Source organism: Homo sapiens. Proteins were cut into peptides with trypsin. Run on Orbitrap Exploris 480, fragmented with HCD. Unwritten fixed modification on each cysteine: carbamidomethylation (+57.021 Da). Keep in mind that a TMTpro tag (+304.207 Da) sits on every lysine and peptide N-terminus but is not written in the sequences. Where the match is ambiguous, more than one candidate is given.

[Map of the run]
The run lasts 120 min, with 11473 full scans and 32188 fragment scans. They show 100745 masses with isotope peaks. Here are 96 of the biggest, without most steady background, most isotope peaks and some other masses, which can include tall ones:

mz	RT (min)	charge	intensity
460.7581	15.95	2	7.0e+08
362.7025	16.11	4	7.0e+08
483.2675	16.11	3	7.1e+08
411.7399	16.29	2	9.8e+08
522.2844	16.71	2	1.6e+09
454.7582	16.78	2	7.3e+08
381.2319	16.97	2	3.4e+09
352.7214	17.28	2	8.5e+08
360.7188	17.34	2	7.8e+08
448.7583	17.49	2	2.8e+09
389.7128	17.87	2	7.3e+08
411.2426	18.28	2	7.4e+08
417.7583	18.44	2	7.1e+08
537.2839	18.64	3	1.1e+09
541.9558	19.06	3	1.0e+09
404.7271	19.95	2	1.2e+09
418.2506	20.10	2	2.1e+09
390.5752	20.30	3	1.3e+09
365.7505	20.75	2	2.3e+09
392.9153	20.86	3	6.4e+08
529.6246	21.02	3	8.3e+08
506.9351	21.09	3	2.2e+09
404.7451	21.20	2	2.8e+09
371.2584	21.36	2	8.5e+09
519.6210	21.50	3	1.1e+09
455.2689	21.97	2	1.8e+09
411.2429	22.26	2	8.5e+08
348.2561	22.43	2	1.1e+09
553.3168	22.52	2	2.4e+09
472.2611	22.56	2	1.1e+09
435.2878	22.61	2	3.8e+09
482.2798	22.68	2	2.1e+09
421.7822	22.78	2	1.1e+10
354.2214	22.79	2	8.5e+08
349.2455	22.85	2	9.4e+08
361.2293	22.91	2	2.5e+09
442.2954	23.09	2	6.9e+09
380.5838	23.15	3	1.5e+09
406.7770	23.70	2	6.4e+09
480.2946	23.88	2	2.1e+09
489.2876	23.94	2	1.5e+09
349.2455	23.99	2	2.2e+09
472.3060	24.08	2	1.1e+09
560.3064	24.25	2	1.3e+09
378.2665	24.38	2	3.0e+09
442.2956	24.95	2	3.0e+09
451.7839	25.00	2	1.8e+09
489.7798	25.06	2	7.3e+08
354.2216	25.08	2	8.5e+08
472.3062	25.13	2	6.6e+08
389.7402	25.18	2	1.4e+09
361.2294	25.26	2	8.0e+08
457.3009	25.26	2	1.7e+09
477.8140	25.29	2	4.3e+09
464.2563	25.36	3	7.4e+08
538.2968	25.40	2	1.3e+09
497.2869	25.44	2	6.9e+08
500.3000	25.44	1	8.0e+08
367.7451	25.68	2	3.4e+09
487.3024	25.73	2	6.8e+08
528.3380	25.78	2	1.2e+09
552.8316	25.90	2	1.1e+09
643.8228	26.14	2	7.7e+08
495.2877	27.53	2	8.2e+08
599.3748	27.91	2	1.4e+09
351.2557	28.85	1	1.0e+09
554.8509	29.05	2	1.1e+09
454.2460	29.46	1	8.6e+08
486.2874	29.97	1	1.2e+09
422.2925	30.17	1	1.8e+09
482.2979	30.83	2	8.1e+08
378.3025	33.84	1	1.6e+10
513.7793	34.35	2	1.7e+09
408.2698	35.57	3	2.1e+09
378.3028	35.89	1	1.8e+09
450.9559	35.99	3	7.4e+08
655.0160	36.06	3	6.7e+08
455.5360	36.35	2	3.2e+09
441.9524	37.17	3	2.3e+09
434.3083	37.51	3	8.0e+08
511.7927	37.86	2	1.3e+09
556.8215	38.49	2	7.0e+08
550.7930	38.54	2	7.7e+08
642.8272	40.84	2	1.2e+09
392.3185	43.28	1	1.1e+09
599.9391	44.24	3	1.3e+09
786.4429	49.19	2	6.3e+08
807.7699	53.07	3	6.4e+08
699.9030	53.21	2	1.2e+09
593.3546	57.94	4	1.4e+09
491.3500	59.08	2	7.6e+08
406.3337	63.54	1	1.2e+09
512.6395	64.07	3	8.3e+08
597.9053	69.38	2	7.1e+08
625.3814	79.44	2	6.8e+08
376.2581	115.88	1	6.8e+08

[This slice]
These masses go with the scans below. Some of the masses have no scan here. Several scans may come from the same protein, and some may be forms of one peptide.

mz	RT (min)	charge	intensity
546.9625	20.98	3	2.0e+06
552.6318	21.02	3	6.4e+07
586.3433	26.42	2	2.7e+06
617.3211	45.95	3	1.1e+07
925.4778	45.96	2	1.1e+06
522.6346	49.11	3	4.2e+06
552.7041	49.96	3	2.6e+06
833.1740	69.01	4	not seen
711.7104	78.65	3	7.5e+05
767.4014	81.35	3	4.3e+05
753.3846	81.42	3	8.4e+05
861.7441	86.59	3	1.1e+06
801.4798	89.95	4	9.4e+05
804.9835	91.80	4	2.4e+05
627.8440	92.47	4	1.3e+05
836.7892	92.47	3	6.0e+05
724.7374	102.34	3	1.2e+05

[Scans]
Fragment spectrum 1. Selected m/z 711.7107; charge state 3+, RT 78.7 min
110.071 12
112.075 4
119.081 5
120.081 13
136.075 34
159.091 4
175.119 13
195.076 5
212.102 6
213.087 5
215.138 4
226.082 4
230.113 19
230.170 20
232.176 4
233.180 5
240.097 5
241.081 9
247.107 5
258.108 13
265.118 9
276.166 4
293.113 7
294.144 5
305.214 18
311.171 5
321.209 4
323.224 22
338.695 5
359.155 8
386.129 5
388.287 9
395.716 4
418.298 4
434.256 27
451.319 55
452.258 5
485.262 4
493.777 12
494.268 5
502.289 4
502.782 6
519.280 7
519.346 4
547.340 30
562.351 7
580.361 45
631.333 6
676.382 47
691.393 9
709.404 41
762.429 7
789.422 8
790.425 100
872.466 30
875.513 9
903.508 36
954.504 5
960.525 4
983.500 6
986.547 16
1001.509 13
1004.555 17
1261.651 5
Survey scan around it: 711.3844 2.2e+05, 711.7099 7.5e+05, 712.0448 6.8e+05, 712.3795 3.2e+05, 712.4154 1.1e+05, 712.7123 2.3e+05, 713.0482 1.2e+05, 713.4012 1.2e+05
Peak annotations: 136.075 [immonium Y]; 212.102 [internal TQ-H2O]; 215.138 [internal LT]; 230.113 [internal TQ]; 258.108 [internal QQ[+0.9840]]; 265.118 [internal Q[+0.9840]Y-CO]; 293.113 [internal Q[+0.9840]Y]; 305.214 [cleaved tag]; 359.155 [internal TQQ[+0.9840]]; 434.256 [b1]; 451.319 [y1]; 519.346 [a2]; 547.340 [b2]; 562.351 [y2-H2O]; 580.361 [y2]; 676.382 [b3]; 691.393 [y3-H2O]; 709.404 [y3]; 762.429 [a4]; 790.425 [b4]; 872.466 [y4]; 875.513 [a5]; 903.508 [b5]; 983.500 [y5-H2O]; 986.547 [b6-H2O]; 1001.509 [y5]; 1004.555 [b6]; 1261.651 [b8]
Shortlist:
  EIENLTQQ[+0.9840]YEEK [95%]
Source protein: Myosin-11 (MYH11, P35749)

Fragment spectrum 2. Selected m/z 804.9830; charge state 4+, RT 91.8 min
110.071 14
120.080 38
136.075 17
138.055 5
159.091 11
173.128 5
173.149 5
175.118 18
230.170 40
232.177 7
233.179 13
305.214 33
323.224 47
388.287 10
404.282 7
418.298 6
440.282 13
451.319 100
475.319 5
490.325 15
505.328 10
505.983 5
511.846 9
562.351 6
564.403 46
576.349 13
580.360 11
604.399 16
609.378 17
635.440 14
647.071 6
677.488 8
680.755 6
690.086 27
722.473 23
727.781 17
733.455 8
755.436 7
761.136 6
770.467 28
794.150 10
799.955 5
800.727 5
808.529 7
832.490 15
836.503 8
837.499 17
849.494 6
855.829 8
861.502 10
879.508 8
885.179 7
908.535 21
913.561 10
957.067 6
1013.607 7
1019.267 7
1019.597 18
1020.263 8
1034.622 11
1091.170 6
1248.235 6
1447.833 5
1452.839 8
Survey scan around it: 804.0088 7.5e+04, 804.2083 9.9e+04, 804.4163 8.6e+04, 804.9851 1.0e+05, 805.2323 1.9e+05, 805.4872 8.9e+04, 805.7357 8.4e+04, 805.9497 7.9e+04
Peak annotations: none made
Shortlist: none found

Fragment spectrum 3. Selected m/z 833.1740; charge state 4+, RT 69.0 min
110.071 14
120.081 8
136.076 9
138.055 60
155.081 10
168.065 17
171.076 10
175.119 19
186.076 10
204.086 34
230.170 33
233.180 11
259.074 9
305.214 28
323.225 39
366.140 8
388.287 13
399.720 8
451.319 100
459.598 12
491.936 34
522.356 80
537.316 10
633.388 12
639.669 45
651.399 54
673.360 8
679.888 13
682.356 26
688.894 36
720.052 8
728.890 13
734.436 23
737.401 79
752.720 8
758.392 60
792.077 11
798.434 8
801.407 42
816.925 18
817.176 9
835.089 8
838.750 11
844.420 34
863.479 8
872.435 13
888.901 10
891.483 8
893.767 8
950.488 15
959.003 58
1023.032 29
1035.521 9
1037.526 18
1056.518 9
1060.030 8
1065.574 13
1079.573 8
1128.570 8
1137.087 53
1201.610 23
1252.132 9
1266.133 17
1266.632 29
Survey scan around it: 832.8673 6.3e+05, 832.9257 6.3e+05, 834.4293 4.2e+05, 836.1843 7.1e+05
Peak annotations: 305.214 [cleaved tag]; 399.720 [y4^2+]; 451.319 [y1]; 491.936 [b9^3+]; 522.356 [y2]; 537.316 [b6^2+]; 633.388 [y3-H2O]; 639.669 [b13^3+]; 651.399 [y3]; 679.888 [b8^2+]; 682.356 [b14^3+]; 720.052 [b15^3+]; 728.890 [b9-NH3^2+]; 734.436 [y4-CH4SO]; 737.401 [b9^2+]; 758.392 [b16^3+]; 798.434 [y4]; 801.407 [b17^3+]; 816.925 [parent-CH4SO^4+]; 817.176 [parent-CH4SO^4+ isotope]; 844.420 [b18^3+]; 863.479 [y5-CH4SO]; 950.488 [b13-NH3^2+]; 959.003 [b13^2+]; 1023.032 [b14^2+]; 1056.518 [y6]; 1079.573 [b15^2+]; 1128.570 [b16-NH3^2+]; 1137.087 [b16^2+]; 1201.610 [b17^2+]; 1266.133 [b18^2+]; 1266.632 [b18^2+ isotope]
Shortlist:
  LRQLEEERN[+0.9840]SLQDQLDEEM[+15.9949]EAK picked at isotope +1 [80%]
Source protein: Myosin-11 (MYH11, P35749), if the peptide is right

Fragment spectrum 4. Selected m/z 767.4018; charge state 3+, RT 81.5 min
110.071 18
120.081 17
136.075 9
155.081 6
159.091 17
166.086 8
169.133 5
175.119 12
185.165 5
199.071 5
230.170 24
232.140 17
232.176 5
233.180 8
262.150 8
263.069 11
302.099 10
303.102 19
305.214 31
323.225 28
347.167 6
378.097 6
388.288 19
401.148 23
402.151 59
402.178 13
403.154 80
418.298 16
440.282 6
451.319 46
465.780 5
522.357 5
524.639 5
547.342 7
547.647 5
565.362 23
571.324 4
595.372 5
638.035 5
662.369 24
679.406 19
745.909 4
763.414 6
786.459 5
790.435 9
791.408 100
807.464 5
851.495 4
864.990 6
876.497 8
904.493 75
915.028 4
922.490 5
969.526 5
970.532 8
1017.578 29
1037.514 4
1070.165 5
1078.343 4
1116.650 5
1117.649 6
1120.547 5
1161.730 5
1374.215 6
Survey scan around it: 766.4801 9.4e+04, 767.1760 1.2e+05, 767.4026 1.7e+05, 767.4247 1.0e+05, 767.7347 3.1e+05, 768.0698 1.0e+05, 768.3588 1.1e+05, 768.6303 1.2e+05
Peak annotations: 305.214 [cleaved tag]; 378.097 [internal M[+15.9949]DD]; 418.298 [b1]; 451.319 [y1]; 547.342 [b2]; 565.362 [y2]; 662.369 [b3]; 679.406 [y3]; 763.414 [a4]; 790.435 [y4-NH3]; 791.408 [b4]; 807.464 [y4]; 876.497 [a5]; 904.493 [b5]; 922.490 [y5]; 1017.578 [b6]; 1037.514 [y6]; 1116.650 [b7]; 1117.649 [b7 isotope]; 1120.547 [y7-CH4SO]
Shortlist:
  LEDEILVM[+15.9949]DDQNNK [99%]
Source protein: Myosin-11 (MYH11, P35749)

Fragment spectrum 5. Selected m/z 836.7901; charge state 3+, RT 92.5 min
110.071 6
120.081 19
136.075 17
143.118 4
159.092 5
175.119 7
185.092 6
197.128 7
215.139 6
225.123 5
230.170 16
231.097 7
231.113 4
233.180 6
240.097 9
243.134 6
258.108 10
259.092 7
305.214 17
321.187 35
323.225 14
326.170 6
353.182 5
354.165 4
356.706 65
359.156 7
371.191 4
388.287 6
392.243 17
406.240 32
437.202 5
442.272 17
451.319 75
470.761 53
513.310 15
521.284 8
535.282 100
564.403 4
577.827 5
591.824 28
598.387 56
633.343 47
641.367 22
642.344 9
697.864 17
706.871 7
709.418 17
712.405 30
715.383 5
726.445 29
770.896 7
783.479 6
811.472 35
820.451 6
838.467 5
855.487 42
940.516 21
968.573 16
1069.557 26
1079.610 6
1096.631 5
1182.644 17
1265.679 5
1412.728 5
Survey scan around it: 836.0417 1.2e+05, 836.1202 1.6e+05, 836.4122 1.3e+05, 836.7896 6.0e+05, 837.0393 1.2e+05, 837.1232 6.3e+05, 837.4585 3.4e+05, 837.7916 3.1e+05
Peak annotations: 110.071 [immonium H]; 120.081 [immonium F]; 197.128 [internal LT-H2O]; 215.139 [internal LT]; 225.123 [internal EL-H2O]; 231.097 [internal TE]; 240.097 [internal EQ-H2O]; 243.134 [internal EL]; 258.108 [internal EQ]; 259.092 [internal EE]; 305.214 [cleaved tag]; 321.187 [b3^2+]; 353.182 [internal EQL-H2O]; 356.706 [b4^2+]; 359.156 [internal TEQ]; 371.191 [internal EQL]; 406.240 [b5^2+]; 442.272 [b1]; 451.319 [y1]; 470.761 [b6^2+]; 513.310 [b2]; 535.282 [b7^2+]; 591.824 [b8^2+]; 598.387 [y2]; 633.343 [b9-H2O^2+]; 641.367 [b3]; 642.344 [b9^2+]; 697.864 [b10-H2O^2+]; 706.871 [b10^2+]; 709.418 [y3-NH3]; 712.405 [b4]; 726.445 [y3]; 770.896 [b11^2+]; 783.479 [a5]; 811.472 [b5]; 838.467 [y4-NH3]; 855.487 [y4]; 940.516 [b6]; 968.573 [y5]; 1069.557 [b7]; 1079.610 [y6-NH3]; 1096.631 [y6]; 1182.644 [b8]; 1265.679 [b9-H2O]; 1412.728 [b10]
Shortlist:
  HAQAVEELTEQLEQFK [99%]
Source protein: Myosin-11 (MYH11, P35749)

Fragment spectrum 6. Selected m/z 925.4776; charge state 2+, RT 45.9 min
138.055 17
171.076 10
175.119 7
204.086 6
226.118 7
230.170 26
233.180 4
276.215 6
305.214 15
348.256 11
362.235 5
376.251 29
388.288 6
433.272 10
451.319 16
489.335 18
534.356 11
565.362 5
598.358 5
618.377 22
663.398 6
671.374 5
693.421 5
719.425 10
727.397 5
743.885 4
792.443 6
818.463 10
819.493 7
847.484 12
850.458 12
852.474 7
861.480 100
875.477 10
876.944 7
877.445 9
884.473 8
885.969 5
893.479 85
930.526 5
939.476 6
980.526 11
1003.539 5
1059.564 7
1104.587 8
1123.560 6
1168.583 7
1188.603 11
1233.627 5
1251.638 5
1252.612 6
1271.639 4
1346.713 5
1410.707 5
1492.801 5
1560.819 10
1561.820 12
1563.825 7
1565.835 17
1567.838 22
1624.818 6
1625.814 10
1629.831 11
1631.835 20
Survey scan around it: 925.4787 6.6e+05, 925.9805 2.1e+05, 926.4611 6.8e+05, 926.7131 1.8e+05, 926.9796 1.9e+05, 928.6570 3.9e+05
Peak annotations: 305.214 [cleaved tag]; 348.256 [a1]; 376.251 [b1]; 451.319 [y1]; 489.335 [b2]; 534.356 [y2-CH4SO]; 598.358 [y2]; 618.377 [b3]; 663.398 [y3-CH4SO]; 719.425 [b4]; 727.397 [y3]; 792.443 [y4-CH4SO]; 819.493 [a5]; 847.484 [b5]; 893.479 [parent-CH4SO^2+]; 930.526 [b6-CH4SO]; 939.476 [y5-CH4SO]; 1059.564 [b7-CH4SO]; 1123.560 [b7]; 1168.583 [y7-CH4SO]; 1188.603 [b8-CH4SO]; 1252.612 [b8]; 1410.707 [y9-CH4SO]
Shortlist:
  ALETQM[+15.9949]EEM[+15.9949]K [99%]
Source protein: Myosin-11 (MYH11, P35749)

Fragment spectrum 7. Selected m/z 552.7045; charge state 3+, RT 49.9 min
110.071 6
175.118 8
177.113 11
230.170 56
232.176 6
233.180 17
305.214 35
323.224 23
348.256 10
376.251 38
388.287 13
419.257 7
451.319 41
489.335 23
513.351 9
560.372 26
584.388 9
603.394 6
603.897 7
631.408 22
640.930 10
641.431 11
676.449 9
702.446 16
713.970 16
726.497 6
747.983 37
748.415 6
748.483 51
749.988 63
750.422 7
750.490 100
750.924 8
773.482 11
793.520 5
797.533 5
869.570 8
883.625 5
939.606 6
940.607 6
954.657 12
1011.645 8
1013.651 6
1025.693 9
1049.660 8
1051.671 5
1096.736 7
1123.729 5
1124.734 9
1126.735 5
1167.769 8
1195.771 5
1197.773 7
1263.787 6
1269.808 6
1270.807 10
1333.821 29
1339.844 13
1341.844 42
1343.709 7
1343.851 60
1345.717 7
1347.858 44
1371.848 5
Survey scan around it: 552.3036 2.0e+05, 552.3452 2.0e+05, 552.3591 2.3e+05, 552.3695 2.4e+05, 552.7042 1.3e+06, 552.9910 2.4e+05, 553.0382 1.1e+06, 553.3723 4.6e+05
Peak annotations: 305.214 [cleaved tag]; 348.256 [a1]; 376.251 [b1]; 451.319 [y1]; 489.335 [b2]; 513.351 [y4^2+]; 560.372 [b3]; 584.388 [y6^2+]; 603.394 [b7^2+]; 603.897 [b7^2+ isotope]; 631.408 [b4]; 640.930 [y7^2+]; 641.431 [y7^2+ isotope]; 702.446 [b5]; 773.482 [b6]; 883.625 [y2]; 954.657 [y3]; 1025.693 [y4]; 1096.736 [y5]; 1167.769 [y6]
Shortlist:
  ALAAAAKK [99%]
Source protein: Myosin-11 (MYH11, P35749) (or a close relative)

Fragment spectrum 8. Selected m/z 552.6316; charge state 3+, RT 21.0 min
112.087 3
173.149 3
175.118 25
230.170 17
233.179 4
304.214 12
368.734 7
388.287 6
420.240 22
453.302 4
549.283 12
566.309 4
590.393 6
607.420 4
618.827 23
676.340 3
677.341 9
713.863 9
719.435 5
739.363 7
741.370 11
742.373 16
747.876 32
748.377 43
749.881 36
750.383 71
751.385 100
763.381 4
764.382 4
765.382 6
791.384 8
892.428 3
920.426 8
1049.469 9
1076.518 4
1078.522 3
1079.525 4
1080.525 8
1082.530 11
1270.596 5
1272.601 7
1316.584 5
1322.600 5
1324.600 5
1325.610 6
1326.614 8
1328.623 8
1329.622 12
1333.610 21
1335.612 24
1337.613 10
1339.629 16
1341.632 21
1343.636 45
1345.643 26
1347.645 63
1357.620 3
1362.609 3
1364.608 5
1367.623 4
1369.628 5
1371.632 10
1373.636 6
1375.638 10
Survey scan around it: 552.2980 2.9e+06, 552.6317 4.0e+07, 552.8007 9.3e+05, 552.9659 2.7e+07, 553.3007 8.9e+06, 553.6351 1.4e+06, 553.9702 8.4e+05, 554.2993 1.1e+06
Peak annotations: 112.087 [immonium R-NH3]; 175.118 [y1]; 304.214 [y2^2+]; 368.734 [y3^2+]; 420.240 [b1]; 549.283 [b2]; 590.393 [y2-NH3]; 607.420 [y2]; 618.827 [y7^2+]; 677.341 [b3]; 719.435 [y3-NH3]; 791.384 [b4]; 892.428 [a5]; 920.426 [b5]; 1049.469 [b6]
Shortlist:
  DEQNEEKR [99%]
Source protein: Myosin-11 (MYH11, P35749)

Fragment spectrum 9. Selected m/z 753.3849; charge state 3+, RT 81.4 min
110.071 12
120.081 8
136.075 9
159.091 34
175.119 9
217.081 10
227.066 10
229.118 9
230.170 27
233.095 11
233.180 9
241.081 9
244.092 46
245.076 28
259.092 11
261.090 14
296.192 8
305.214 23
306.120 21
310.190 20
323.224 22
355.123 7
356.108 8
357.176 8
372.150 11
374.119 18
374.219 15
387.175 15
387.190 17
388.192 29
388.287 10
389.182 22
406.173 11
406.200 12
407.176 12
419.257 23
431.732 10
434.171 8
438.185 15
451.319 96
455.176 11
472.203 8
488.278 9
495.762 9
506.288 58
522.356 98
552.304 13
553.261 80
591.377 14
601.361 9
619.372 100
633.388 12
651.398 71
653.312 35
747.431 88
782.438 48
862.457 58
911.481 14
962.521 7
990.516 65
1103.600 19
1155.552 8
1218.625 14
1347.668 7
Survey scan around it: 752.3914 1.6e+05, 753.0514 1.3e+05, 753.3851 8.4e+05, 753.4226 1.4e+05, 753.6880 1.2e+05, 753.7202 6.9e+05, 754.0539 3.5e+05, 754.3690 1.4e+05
Peak annotations: 217.081 [internal DE-CO]; 227.066 [internal DE-H2O]; 229.118 [internal LD]; 233.095 [internal EM-CO]; 241.081 [internal EE-H2O]; 244.092 [internal QD]; 245.076 [internal DE]; 259.092 [internal EE]; 261.090 [internal EM]; 305.214 [cleaved tag]; 356.108 [internal DEE-H2O]; 357.176 [internal LQD]; 372.150 [internal QDQ]; 374.119 [internal DEE]; 419.257 [b1]; 451.319 [y1]; 472.203 [internal DQLD]; 488.278 [b2-H2O]; 506.288 [b2]; 522.356 [y2]; 591.377 [a3]; 601.361 [b3-H2O]; 619.372 [b3]; 633.388 [y3-H2O]; 651.398 [y3]; 747.431 [b4]; 782.438 [y4]; 862.457 [b5]; 911.481 [y5]; 962.521 [a6]; 990.516 [b6]; 1103.600 [b7]; 1155.552 [y7]; 1218.625 [b8]; 1347.668 [b9]
Shortlist:
  NSLQDQLDEEMEAK [99%]
Source protein: Myosin-11 (MYH11, P35749)

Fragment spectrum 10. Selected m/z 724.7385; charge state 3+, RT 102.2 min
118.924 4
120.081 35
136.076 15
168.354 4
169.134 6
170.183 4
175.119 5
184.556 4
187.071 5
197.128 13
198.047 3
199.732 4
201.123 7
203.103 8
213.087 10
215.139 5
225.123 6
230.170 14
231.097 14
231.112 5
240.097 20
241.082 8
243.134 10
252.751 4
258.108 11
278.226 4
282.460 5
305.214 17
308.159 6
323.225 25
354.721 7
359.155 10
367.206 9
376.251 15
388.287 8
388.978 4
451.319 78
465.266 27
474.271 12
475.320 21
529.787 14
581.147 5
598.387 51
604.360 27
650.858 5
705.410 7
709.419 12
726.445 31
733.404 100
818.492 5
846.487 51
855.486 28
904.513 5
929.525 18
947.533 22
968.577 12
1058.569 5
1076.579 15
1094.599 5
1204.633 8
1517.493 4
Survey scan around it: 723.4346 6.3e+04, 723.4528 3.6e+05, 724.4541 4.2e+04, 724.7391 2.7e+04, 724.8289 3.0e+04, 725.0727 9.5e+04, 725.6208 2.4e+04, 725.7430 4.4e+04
Against scan 5, this peptide measures about 336.15 Da lighter. Shared peaks include scan 5's y1, y2, y3, y4 and y5. Shifted by that mass: that scan's b4 to 376.251 (b1 here), b5 to 475.320 (b2 here), b6 to 604.360 (b3 here), b7 to 733.404 (b4 here), b8 to 846.487 (b5 here).
Peak annotations: 120.081 [immonium F]; 197.128 [internal LT-H2O]; 203.103 [internal TE-CO]; 213.087 [internal TE-H2O]; 215.139 [internal LT]; 225.123 [internal EL-H2O]; 231.097 [internal TE]; 240.097 [internal EQ-H2O]; 243.134 [internal EL]; 258.108 [internal EQ]; 305.214 [cleaved tag]; 359.155 [internal TEQ]; 376.251 [b1]; 451.319 [y1]; 475.320 [b2]; 598.387 [y2]; 604.360 [b3]; 705.410 [a4]; 709.419 [y3-NH3]; 726.445 [y3]; 733.404 [b4]; 818.492 [a5]; 846.487 [b5]; 855.486 [y4]; 929.525 [b6-H2O]; 947.533 [b6]; 968.577 [y5]; 1058.569 [b7-H2O]; 1076.579 [b7]; 1204.633 [b8]
Shortlist:
  AVEELTEQLEQFK [99%]
Source protein: Myosin-11 (MYH11, P35749)

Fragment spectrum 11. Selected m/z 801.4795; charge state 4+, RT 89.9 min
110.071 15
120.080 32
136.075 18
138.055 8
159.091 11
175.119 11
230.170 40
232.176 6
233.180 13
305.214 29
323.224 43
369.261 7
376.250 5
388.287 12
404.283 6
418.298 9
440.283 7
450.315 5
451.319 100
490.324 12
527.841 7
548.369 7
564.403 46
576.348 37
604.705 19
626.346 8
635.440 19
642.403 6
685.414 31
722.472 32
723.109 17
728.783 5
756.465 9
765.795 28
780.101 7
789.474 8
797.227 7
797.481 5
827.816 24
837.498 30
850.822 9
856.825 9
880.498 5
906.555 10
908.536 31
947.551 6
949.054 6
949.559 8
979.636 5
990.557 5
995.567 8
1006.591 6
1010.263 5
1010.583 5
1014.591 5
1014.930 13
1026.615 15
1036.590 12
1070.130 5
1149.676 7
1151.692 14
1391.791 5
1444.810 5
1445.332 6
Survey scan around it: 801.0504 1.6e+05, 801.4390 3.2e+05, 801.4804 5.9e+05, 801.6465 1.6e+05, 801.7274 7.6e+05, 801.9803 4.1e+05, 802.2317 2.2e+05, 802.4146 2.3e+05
Peak annotations: 305.214 [cleaved tag]; 369.261 [b1^2+]; 451.319 [y1]; 490.324 [b3^2+]; 564.403 [y2]; 576.348 [b5^2+]; 604.705 [b8^3+]; 635.440 [y3]; 642.403 [b9^3+]; 685.414 [b10^3+]; 722.472 [y4]; 723.109 [b11^3+]; 765.795 [b12^3+]; 789.474 [b13^3+]; 797.227 [parent-NH3^4+]; 797.481 [parent-NH3^4+ isotope]; 827.816 [b14^3+]; 837.498 [y5]; 856.825 [b15^3+]; 880.498 [b16^3+]; 906.555 [b8^2+]; 908.536 [y6]; 979.636 [b3]; 1026.615 [y13^2+]; 1036.590 [y7]; 1149.676 [y8]; 1151.692 [b5]; 1391.791 [y10]
Shortlist:
  KLEGDLKDLELQADSAIK [99%]
Source protein: Myosin-11 (MYH11, P35749)

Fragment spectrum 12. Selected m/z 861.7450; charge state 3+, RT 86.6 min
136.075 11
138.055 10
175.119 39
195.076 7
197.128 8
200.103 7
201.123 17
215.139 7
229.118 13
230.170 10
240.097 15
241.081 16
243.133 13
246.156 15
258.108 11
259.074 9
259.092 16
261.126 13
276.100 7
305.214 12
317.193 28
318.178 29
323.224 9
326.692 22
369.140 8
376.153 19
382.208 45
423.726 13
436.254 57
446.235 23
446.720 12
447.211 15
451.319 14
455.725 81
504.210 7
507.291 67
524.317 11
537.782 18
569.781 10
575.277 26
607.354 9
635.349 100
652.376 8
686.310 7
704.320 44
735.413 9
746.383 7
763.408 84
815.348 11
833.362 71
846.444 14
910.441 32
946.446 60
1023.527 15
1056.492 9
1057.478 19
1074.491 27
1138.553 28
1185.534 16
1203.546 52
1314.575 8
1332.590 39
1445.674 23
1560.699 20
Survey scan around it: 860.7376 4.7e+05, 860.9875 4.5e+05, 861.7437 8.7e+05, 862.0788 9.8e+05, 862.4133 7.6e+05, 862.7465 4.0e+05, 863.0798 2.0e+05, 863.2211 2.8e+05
Peak annotations: 175.119 [y1]; 200.103 [internal AQ]; 201.123 [internal LD-CO]; 215.139 [internal LE-CO]; 229.118 [internal LD]; 240.097 [internal EQ-H2O]; 241.081 [internal EE-H2O]; 243.133 [internal LE]; 246.156 [y2]; 258.108 [internal EQ]; 259.092 [internal EE]; 261.126 [internal M[+15.9949]L]; 276.100 [internal QM[+15.9949]]; 305.214 [cleaved tag]; 317.193 [y3]; 376.153 [internal M[+15.9949]LD]; 436.254 [b1]; 446.235 [y4]; 504.210 [internal QM[+15.9949]LD]; 507.291 [b2]; 575.277 [y5]; 607.354 [a3]; 635.349 [b3]; 686.310 [y6-H2O]; 704.320 [y6]; 735.413 [a4]; 746.383 [b4-NH3]; 763.408 [b4]; 815.348 [y7-H2O]; 833.362 [y7]; 846.444 [b5-CH4SO]; 910.441 [b5]; 946.446 [y8]; 1023.527 [b6]; 1056.492 [y9-H2O]; 1057.478 [y9-NH3]; 1138.553 [b7]; 1185.534 [y10-H2O]; 1203.546 [y10]; 1314.575 [y11-H2O]; 1332.590 [y11]; 1445.674 [y12]; 1560.699 [y13]
Shortlist:
  MAQQM[+15.9949]LDLEEQLEEEEAAR [99%]
Source protein: Myosin-11 (MYH11, P35749)

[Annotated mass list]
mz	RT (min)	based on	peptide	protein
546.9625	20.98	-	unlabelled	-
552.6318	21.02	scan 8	DEQNEEKR	MYH11
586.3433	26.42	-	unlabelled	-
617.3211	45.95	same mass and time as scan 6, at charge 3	ALETQM[+15.9949]EEM[+15.9949]K	MYH11
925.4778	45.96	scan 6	ALETQM[+15.9949]EEM[+15.9949]K	MYH11
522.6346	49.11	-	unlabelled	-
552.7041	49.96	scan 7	ALAAAAKK	MYH11 (or a close relative)
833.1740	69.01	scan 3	LRQLEEERN[+0.9840]SLQDQLDEEM[+15.9949]EAK picked at isotope +1 (uncertain)	MYH11, if the peptide is right
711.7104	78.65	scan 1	EIENLTQQ[+0.9840]YEEK	MYH11
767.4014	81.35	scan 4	LEDEILVM[+15.9949]DDQNNK	MYH11
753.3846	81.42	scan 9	NSLQDQLDEEMEAK	MYH11
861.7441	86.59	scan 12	MAQQM[+15.9949]LDLEEQLEEEEAAR	MYH11
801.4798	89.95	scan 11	KLEGDLKDLELQADSAIK	MYH11
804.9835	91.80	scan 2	unlabelled	-
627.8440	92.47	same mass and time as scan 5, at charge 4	HAQAVEELTEQLEQFK	MYH11
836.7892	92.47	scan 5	HAQAVEELTEQLEQFK	MYH11
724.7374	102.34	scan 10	AVEELTEQLEQFK	MYH11

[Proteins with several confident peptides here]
- Scans 1, 4, 5, 6, 7, 8, 9, 10, 11 and 12: 10 peptides of Myosin-11 (MYH11, P35749). These scans cover residues 948-966, 983-996, 1201-1216, 1346-1359, 1400-1411, 1536-1545, 1584-1591 and 1613-1638 of its 1972 residues. 1 of the peptides could also come from a close relative. Scan 3 may belong here too.